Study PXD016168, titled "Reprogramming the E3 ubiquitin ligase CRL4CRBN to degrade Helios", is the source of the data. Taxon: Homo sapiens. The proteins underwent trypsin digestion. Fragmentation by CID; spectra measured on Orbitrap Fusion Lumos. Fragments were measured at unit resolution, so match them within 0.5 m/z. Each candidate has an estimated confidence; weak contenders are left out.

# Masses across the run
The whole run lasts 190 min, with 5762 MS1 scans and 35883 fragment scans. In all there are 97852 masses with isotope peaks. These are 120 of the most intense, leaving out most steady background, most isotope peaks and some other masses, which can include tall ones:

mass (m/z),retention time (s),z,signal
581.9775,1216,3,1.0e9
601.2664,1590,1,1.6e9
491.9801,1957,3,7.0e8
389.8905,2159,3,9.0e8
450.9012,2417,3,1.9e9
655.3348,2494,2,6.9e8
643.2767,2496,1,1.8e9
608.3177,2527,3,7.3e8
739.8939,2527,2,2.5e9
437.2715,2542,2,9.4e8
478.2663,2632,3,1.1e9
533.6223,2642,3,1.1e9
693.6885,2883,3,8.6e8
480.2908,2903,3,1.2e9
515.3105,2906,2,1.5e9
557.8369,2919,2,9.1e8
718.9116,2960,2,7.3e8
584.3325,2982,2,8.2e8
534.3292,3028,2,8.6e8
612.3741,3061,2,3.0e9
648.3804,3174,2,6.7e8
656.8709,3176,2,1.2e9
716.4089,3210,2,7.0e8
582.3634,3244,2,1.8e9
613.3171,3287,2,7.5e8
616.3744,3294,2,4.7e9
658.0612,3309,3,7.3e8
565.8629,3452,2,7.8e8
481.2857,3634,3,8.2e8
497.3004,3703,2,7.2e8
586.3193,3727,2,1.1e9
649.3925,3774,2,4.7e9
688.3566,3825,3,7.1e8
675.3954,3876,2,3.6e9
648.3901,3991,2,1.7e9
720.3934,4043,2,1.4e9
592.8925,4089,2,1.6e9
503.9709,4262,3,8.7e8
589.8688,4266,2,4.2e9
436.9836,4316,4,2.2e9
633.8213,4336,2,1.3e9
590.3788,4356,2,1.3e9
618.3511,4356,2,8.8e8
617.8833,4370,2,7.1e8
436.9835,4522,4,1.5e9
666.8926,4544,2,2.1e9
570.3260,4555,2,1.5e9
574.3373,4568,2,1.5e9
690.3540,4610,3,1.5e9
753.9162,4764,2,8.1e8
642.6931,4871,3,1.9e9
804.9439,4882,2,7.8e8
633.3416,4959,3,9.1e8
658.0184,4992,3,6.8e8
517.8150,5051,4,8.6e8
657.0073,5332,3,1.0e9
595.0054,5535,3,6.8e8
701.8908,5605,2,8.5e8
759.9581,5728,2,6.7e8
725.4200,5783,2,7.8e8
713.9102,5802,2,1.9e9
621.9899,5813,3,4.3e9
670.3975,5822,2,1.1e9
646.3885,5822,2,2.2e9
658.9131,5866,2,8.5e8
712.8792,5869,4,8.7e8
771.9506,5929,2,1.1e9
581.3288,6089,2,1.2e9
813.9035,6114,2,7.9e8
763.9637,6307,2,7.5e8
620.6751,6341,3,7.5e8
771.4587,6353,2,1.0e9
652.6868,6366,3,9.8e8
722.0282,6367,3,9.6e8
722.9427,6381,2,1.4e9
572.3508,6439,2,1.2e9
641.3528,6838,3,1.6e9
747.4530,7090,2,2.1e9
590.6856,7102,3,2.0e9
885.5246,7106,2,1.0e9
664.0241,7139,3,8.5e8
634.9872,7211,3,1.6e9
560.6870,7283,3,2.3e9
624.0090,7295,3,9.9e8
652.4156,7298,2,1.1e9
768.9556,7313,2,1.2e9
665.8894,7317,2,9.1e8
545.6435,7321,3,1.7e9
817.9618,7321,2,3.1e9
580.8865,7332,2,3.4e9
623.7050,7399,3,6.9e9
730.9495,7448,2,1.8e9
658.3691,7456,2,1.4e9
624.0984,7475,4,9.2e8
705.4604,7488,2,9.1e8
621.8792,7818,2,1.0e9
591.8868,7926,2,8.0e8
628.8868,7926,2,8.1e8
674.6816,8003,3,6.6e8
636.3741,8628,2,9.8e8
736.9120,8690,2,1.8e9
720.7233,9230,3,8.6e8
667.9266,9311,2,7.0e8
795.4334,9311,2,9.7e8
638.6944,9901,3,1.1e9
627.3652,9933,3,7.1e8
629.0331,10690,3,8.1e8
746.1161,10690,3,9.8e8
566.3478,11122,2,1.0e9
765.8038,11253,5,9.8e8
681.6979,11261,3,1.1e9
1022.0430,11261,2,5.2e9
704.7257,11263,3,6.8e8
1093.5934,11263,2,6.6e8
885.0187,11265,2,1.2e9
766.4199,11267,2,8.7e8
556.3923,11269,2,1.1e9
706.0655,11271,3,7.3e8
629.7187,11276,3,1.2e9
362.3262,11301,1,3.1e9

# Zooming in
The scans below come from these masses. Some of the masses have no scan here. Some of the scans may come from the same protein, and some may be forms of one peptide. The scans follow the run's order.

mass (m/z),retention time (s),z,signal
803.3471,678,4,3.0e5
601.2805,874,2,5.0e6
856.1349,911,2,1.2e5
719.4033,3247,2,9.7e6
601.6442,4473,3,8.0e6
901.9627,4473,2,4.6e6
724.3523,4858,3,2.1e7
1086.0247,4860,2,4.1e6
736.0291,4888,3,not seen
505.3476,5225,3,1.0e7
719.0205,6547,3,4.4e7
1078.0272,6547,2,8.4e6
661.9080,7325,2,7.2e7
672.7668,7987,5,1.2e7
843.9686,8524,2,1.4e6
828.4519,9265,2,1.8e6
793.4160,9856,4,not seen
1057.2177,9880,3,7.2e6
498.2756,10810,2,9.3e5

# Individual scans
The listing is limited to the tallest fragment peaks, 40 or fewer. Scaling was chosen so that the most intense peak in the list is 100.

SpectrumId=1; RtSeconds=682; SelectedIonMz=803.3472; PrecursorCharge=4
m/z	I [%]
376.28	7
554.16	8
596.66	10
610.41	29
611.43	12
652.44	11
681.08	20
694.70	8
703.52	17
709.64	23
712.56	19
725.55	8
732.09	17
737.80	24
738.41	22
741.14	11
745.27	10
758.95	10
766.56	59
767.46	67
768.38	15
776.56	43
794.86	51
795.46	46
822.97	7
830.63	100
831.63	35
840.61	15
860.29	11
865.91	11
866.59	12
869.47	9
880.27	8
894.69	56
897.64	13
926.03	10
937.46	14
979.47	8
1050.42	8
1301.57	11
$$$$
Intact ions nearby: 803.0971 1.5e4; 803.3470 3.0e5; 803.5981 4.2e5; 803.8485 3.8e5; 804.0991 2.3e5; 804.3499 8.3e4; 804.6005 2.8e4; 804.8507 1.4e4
Possible identities:
1. TDNAGDQHGGGGGGGGGAGAAGGGGGGENYDDPHK(+229.16) 90%
Marked peaks: 376.28 y1, 610.41 y3, 725.55 y4, 681.08 y10++, 737.80 y12++, 794.86 y14++, 830.63 y15++, 865.91 y16++, 894.69 y17++, 596.66 y17+++, 937.46 y31+++, 712.56 b18++, 741.14 b19++, 776.56 b20++, 897.64 b24++, 926.03 b25++, 1050.42 b12-NH3, 703.52 b18-H2O++, 767.46 b20-H2O++, 652.44 y9++ or y20-H2O+++, 766.56 y13++ or y26-H2O+++, 840.61 b22++ or y5, 611.43 y3 isotope

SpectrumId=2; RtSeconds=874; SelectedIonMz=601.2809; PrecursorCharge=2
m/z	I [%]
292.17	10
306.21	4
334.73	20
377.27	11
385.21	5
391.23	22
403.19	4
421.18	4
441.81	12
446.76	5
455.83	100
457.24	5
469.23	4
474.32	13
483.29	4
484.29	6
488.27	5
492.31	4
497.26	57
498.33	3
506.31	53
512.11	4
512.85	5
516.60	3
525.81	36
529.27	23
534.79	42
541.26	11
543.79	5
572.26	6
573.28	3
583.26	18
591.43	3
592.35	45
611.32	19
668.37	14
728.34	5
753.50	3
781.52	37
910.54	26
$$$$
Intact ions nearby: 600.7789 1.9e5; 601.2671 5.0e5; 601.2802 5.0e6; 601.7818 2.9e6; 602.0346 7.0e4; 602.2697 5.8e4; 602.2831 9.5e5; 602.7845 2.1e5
Possible identities:
1. (+229.16)-EDHGLETGD 99%
Marked peaks: 292.17 y3, 421.18 y4, 591.43 y6, 728.34 y7, 474.32 b2, 611.32 b3, 668.37 b4, 334.73 b4++, 781.52 b5, 391.23 b5++, 910.54 b6, 455.83 b6++, 506.31 b7++, 534.79 b8++, 403.19 y4-H2O, 457.24 b2-NH3, 583.26 a3, 753.50 a5, 592.35 parent-H2O++

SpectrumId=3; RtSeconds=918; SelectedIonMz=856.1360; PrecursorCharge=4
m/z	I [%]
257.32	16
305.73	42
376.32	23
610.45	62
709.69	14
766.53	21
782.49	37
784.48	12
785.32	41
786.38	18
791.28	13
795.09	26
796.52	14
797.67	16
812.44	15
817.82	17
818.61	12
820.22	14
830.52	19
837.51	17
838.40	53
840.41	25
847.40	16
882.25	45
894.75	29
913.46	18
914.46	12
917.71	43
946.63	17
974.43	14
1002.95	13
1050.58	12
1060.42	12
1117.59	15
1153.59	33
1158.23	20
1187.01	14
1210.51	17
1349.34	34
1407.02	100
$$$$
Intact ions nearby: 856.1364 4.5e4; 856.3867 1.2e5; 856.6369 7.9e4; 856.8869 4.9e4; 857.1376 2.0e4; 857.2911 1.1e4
Possible identities:
1. (+229.16)-TD(-18.01)NAGDQHGGGGGGGGGAGAAGGGGGGENYDDPHK(+229.16) 35%
2. (+229.16)-TDNAGD(-18.01)QHGGGGGGGGGAGAAGGGGGGENYDDPHK(+229.16) 35%
3. (+229.16)-T(-18.01)DNAGDQHGGGGGGGGGAGAAGGGGGGENYDDPHK(+229.16) 10%
Marked peaks, taking the likeliest candidate: 376.32 y1, 257.32 y2++, 610.45 y3, 305.73 y3++, 840.41 y5, 1117.59 y7, 795.09 y14++, 830.52 y15++, 894.75 y17++, 1158.23 y26++, 1187.01 y27++, 785.32 b6, 913.46 b7, 1050.58 b8, 782.49 b17++, 817.82 b18++, 882.25 b20++, 917.71 b21++, 974.43 b23++, 1002.95 b24++, 1060.42 b26++, 1210.51 b29++, 1349.34 b31++, 1407.02 b32++, 766.53 y13++ or y26-H2O+++, 837.51 b19-H2O++ or y28+++, 786.38 b6 isotope, 914.46 b7 isotope

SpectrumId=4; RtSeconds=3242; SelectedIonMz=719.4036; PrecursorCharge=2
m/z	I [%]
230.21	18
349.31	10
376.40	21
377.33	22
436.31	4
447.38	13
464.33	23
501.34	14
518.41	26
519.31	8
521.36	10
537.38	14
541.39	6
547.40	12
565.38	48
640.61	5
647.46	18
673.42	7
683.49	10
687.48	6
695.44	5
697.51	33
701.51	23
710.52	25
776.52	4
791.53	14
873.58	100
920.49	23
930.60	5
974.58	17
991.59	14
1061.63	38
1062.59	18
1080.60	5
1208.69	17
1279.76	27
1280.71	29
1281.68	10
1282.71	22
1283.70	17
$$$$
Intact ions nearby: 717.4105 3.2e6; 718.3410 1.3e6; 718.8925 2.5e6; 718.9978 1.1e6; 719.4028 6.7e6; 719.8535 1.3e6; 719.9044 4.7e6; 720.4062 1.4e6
Possible identities:
1. (+229.16)-FSTPEQ(+0.98)AAK(+229.16) 99%
Marked peaks: 376.40 y1, 447.38 y2, 518.41 y3, 647.46 y4, 776.52 y5, 873.58 y6, 974.58 y7, 1061.63 y8, 377.33 b1, 464.33 b2, 565.38 b3, 791.53 b5, 920.49 b6, 991.59 b7, 1062.59 b8, 501.34 y3-NH3, 547.40 b3-H2O, 349.31 a1, 436.31 a2, 537.38 a3, 710.52 parent-H2O++, 519.31 y3 isotope

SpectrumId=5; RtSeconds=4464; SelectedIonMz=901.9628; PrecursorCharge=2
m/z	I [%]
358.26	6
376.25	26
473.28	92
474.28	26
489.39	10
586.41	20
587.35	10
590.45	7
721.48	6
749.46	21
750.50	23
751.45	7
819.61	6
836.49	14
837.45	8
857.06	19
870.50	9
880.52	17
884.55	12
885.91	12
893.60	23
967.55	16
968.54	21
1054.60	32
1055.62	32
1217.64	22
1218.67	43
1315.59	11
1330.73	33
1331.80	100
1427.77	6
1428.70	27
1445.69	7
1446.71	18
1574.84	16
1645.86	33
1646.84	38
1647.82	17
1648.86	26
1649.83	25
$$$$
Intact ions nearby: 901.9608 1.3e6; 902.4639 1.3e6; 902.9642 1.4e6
Possible identities:
1. (+229.16)-GADIYSGC(+57.02)C(+57.02)TLK(+229.16) 99%
Marked peaks: 376.25 y1, 489.39 y2, 590.45 y3, 750.50 y4, 967.55 y6, 1054.60 y7, 1217.64 y8, 1330.73 y9, 1445.69 y10, 358.26 b2, 473.28 b3, 586.41 b4, 749.46 b5, 836.49 b6, 1428.70 y10-NH3, 819.61 b6-NH3, 721.48 a5, 474.28 b3 isotope, 751.45 y4 isotope, 837.45 b6 isotope

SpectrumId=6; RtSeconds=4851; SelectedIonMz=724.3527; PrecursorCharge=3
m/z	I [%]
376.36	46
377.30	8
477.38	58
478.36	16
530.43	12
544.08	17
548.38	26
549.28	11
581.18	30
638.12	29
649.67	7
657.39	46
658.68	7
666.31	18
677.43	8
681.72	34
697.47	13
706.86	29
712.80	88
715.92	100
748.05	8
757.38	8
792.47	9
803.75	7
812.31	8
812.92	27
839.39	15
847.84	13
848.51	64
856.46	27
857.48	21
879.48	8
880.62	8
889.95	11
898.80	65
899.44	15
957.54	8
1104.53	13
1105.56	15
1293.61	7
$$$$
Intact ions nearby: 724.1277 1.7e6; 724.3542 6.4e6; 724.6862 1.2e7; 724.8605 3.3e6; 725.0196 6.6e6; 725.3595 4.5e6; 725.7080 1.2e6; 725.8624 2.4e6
Possible identities:
1. (+229.16)-C(+57.02)YGFVTM(+15.99)STSDEATK(+229.16) 99%
Marked peaks: 376.36 y1, 477.38 y2, 548.38 y3, 677.43 y4, 792.47 y5, 879.48 y6, 658.68 y10++, 757.38 b4, 856.46 b5, 957.54 b6, 1104.53 b7, 748.05 b11++, 812.31 b12++, 847.84 b13++, 898.80 b14++, 530.43 y3-H2O, 544.08 b7-H2O++, 638.12 b9-H2O++, 377.30 y1 isotope, 478.36 y2 isotope, 549.28 y3 isotope

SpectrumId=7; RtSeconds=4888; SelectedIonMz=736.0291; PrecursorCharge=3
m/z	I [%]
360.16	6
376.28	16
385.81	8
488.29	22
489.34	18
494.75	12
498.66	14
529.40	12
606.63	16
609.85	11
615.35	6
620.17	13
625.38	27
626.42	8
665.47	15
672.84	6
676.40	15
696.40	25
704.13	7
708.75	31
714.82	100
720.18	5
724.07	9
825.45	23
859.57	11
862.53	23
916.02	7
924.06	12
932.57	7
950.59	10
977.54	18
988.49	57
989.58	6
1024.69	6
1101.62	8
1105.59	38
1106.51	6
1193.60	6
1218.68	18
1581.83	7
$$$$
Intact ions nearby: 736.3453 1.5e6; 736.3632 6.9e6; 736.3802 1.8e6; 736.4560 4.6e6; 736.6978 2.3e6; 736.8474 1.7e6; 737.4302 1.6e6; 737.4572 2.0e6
Possible identities:
1. (+229.16)-LGEFGEDQIYEAHQQGR 99%
Marked peaks: 360.16 y3, 488.29 y4, 625.38 y5, 696.40 y6, 825.45 y7, 988.49 y8, 494.75 y8++, 1101.62 y9, 615.35 y10++, 672.84 y11++, 932.57 y16++, 529.40 b3, 676.40 b4, 862.53 b6, 977.54 b7, 1105.59 b8, 1218.68 b9, 609.85 b9++, 1581.83 b12, 626.42 y5 isotope, 989.58 y8 isotope, 1106.51 b8 isotope

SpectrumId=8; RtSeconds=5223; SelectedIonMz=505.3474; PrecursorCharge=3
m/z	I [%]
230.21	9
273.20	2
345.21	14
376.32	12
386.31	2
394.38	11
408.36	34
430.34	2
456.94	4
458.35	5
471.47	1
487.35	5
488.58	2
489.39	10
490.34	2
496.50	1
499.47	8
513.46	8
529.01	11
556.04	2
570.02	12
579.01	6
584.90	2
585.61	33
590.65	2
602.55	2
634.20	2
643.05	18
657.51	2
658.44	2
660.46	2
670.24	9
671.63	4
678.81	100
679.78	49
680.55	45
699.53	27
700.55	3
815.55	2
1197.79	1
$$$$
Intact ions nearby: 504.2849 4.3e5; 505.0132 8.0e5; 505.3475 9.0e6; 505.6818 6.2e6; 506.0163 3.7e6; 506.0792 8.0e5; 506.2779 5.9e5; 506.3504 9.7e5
Possible identities:
1. (+229.16)-DIK(+229.16)PIIK(+229.16) 85%
2. (+229.16)-DIK(+229.16)PLLK(+229.16) 10%
Marked peaks, taking the likeliest candidate: 376.32 y1, 489.39 y2, 602.55 y3, 699.53 y4, 529.01 y5++, 585.61 y6++, 345.21 b1, 458.35 b2, 815.55 b3, 408.36 b3++, 456.94 b4++, 513.46 b5++, 570.02 b6++, 430.34 a2, 499.47 parent-H2O+++, 490.34 y2 isotope, 700.55 y4 isotope

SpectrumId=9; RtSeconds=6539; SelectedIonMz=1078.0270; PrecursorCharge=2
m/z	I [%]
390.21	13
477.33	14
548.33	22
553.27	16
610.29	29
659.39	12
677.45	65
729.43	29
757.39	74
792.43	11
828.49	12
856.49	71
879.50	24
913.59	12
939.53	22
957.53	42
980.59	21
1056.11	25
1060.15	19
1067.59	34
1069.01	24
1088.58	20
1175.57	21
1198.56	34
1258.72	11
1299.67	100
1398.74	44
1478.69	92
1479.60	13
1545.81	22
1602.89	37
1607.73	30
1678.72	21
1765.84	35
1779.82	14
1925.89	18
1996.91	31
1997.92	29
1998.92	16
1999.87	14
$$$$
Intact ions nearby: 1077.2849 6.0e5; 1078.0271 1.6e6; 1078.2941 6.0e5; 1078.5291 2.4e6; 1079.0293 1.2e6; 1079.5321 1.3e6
Against scan 6, this peptide measures about 16.00 Da lighter. The peaks in common include that scan's b4, b5, b6, y2, y3, y4, y5 and y6. Moved by the same mass: that scan's b7 to 1088.58.
Possible identities:
1. (+229.16)-C(+57.02)YGFVTMSTSDEATK(+229.16) 99%
Marked peaks: 477.33 y2, 548.33 y3, 677.45 y4, 792.43 y5, 879.50 y6, 980.59 y7, 1067.59 y8, 1198.56 y9, 1299.67 y10, 1398.74 y11, 1545.81 y12, 1602.89 y13, 1765.84 y14, 390.21 b1, 553.27 b2, 610.29 b3, 757.39 b4, 856.49 b5, 957.53 b6, 1088.58 b7, 1175.57 b8, 1478.69 b11, 1607.73 b12, 1678.72 b13, 1779.82 b14, 659.39 y4-H2O, 939.53 b6-H2O, 1258.72 b9-H2O, 729.43 a4, 828.49 a5, 1069.01 parent-H2O++, 1479.60 b11 isotope

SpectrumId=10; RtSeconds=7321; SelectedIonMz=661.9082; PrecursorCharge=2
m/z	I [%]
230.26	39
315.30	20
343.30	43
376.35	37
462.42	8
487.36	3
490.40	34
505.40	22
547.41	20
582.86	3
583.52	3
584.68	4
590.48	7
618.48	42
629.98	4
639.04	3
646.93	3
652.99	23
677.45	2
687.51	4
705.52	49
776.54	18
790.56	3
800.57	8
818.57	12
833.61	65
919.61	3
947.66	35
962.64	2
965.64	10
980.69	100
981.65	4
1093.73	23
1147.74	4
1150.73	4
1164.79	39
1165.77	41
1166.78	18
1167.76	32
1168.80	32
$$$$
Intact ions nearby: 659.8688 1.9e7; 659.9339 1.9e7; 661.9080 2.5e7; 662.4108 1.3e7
Possible identities:
1. (+229.16)-LFGASLEK(+229.16) 99%
Marked peaks: 376.35 y1, 505.40 y2, 705.52 y4, 776.54 y5, 833.61 y6, 980.69 y7, 343.30 b1, 490.40 b2, 547.41 b3, 818.57 b6, 947.66 b7, 487.36 y2-H2O, 962.64 y7-H2O, 800.57 b6-H2O, 315.30 a1, 462.42 a2, 590.48 a4, 677.45 a5, 790.56 a6, 919.61 a7, 618.48 y3 or b4, 652.99 parent-H2O++, 981.65 y7 isotope

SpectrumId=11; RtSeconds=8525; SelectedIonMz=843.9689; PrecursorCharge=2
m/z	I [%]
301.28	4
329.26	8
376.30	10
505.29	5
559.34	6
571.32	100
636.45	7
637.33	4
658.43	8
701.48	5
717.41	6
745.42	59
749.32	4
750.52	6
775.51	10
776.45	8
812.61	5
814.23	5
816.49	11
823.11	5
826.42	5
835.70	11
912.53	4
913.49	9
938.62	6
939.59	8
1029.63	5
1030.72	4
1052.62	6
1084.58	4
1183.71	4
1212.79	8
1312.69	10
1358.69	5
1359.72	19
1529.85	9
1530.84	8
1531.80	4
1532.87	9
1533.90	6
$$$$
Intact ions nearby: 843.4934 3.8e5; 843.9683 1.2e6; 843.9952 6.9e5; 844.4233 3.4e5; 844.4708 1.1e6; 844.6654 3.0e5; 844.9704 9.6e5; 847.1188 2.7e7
Possible identities:
1. (+229.16)-VFC(+57.02)LYGNVEK(+229.16) 85%
Marked peaks: 376.30 y1, 505.29 y2, 775.51 y5, 938.62 y6, 1358.69 y9, 329.26 b1, 636.45 b3, 749.32 b4, 912.53 b5, 701.48 y4-NH3, 301.28 a1

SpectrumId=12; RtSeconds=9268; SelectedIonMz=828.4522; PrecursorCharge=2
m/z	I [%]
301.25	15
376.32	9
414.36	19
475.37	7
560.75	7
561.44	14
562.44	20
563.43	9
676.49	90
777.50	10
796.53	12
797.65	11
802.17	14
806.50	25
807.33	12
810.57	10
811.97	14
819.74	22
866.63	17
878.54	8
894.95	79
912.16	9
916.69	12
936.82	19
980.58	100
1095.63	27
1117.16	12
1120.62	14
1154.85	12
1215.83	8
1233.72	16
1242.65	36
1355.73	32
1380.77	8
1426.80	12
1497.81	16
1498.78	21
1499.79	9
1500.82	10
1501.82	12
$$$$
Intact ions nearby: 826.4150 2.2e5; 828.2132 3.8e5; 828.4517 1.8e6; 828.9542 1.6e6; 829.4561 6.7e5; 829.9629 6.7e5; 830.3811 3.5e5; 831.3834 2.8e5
Possible identities:
1. (+229.16)-ALFDTTNQLFTR 99%
Marked peaks: 980.58 y8, 1095.63 y9, 1242.65 y10, 1355.73 y11, 301.25 b1, 414.36 b2, 561.44 b3, 676.49 b4, 777.50 b5, 878.54 b6, 1120.62 b8, 1233.72 b9, 1380.77 b10, 819.74 parent-H2O++

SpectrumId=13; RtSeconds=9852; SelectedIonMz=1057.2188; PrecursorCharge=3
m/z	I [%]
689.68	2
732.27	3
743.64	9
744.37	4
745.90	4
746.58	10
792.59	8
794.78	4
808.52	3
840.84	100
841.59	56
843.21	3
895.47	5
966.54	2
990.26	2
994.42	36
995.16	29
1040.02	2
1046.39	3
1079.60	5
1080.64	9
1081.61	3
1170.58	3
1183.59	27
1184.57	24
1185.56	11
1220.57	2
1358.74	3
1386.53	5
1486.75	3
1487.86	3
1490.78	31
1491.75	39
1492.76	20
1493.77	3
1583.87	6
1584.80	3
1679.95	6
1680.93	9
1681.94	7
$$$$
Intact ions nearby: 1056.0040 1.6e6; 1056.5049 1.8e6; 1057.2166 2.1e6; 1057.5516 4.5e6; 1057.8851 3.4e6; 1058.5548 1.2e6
Possible identities:
1. (+229.16)-EDHGLETGDPPLPPPPVLPGPGEELPGAR 60%
Marked peaks: 1079.60 y11, 743.64 y15++, 1679.95 y17, 840.84 y17++, 994.42 y20++, 1183.59 b9, 1490.78 b12, 745.90 b12++, 843.21 b14++, 1046.39 b18++, 1184.57 b9 isotope

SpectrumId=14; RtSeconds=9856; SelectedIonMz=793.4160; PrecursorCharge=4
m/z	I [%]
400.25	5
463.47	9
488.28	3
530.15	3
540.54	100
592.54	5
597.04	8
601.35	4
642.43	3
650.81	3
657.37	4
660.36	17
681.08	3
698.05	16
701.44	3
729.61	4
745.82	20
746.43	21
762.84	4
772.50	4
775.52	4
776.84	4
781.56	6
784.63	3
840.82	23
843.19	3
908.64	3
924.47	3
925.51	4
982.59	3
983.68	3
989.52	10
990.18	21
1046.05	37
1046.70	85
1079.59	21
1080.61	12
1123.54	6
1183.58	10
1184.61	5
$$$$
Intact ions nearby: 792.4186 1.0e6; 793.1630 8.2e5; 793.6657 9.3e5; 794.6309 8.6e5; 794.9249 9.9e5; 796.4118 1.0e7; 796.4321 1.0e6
Possible identities:
1. (+229.16)-EDHGLETGDPPLPPPPVLPGPGEELPGAR via the M+1 peak 90%
Marked peaks: 400.25 y4, 642.43 y6, 925.51 y9, 463.47 y9++, 982.59 y10, 1079.59 y11, 540.54 y11++, 597.04 y12++, 840.82 y17++, 781.56 b5, 1183.58 b9, 592.54 b9++, 745.82 b12++, 843.19 b14++, 989.52 b17++, 1046.05 b18++, 1080.61 y11 isotope, 1184.61 b9 isotope

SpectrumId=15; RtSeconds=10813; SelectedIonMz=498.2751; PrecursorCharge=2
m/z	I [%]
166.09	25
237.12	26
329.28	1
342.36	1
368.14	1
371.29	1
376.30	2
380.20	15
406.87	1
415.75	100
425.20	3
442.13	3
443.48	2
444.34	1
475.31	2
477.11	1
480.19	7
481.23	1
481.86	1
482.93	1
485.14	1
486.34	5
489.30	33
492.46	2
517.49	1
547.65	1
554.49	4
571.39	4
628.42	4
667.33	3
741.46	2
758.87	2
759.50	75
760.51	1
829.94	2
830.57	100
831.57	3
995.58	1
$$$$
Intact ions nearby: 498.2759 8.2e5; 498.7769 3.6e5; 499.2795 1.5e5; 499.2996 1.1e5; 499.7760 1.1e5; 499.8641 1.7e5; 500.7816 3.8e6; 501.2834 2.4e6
Possible identities:
1. (+229.16)-VLEGMAF 99%
Marked peaks: 166.09 y1, 237.12 y2, 368.14 y3, 425.20 y4, 667.33 y6, 329.28 b1, 571.39 b3, 628.42 b4, 759.50 b5, 830.57 b6, 741.46 b5-H2O, 489.30 parent-H2O++, 760.51 b5 isotope, 831.57 b6 isotope

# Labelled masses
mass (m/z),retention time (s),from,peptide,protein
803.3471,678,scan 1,TDNAGDQHGGGGGGGGGAGAAGGGGGGENYDDPHK(+229.16),HNRNPL
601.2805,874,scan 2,(+229.16)-EDHGLETGD,C9orf40
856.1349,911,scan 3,(+229.16)-TD(-18.01)NAGDQHGGGGGGGGGAGAAGGGGGGENYDDPHK(+229.16) (site uncertain),HNRNPL
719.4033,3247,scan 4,(+229.16)-FSTPEQ(+0.98)AAK(+229.16),HNRNPL
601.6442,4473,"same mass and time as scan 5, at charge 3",(+229.16)-GADIYSGC(+57.02)C(+57.02)TLK(+229.16),HNRNPL
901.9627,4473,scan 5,(+229.16)-GADIYSGC(+57.02)C(+57.02)TLK(+229.16),HNRNPL
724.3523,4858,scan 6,(+229.16)-C(+57.02)YGFVTM(+15.99)STSDEATK(+229.16),SAFB2
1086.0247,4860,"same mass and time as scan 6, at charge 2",(+229.16)-C(+57.02)YGFVTM(+15.99)STSDEATK(+229.16),SAFB2
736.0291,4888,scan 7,(+229.16)-LGEFGEDQIYEAHQQGR,MZB1
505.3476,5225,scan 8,(+229.16)-DIK(+229.16)PIIK(+229.16),SAFB2 (or a close relative)
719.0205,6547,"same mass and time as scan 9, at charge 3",(+229.16)-C(+57.02)YGFVTMSTSDEATK(+229.16),SAFB2
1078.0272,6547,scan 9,(+229.16)-C(+57.02)YGFVTMSTSDEATK(+229.16),SAFB2
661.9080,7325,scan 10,(+229.16)-LFGASLEK(+229.16),TXNRD3
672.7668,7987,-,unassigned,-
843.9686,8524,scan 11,(+229.16)-VFC(+57.02)LYGNVEK(+229.16),HNRNPL
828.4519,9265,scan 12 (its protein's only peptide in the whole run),(+229.16)-ALFDTTNQLFTR,AREL1 (rests on one peptide)
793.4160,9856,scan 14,(+229.16)-EDHGLETGDPPLPPPPVLPGPGEELPGAR via the M+1 peak,C9orf40
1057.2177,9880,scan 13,(+229.16)-EDHGLETGDPPLPPPPVLPGPGEELPGAR (uncertain),"C9orf40, if the peptide is right"
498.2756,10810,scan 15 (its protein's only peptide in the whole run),(+229.16)-VLEGMAF,SBF1 (rests on one peptide)

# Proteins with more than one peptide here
- Scans 1, 3, 4, 5 and 11: 4 peptides of Heterogeneous nuclear ribonucleoprotein L (HNRNPL, P14866). These scans cover residues 63-97, 253-264, 402-411 and 485-493 of its 589 residues.
- Scans 2 and 14: 2 peptides of Uncharacterized protein C9orf40 (C9orf40, Q8IXQ3). These scans cover residues 88-116 of its 194 residues. Scan 13 may belong here too.
- Scans 6, 8 and 9: 2 peptides of Scaffold attachment factor B2 (SAFB2, Q14151). These scans cover residues 389-395 and 449-463 of its 953 residues. 1 of the peptides could also come from a close relative.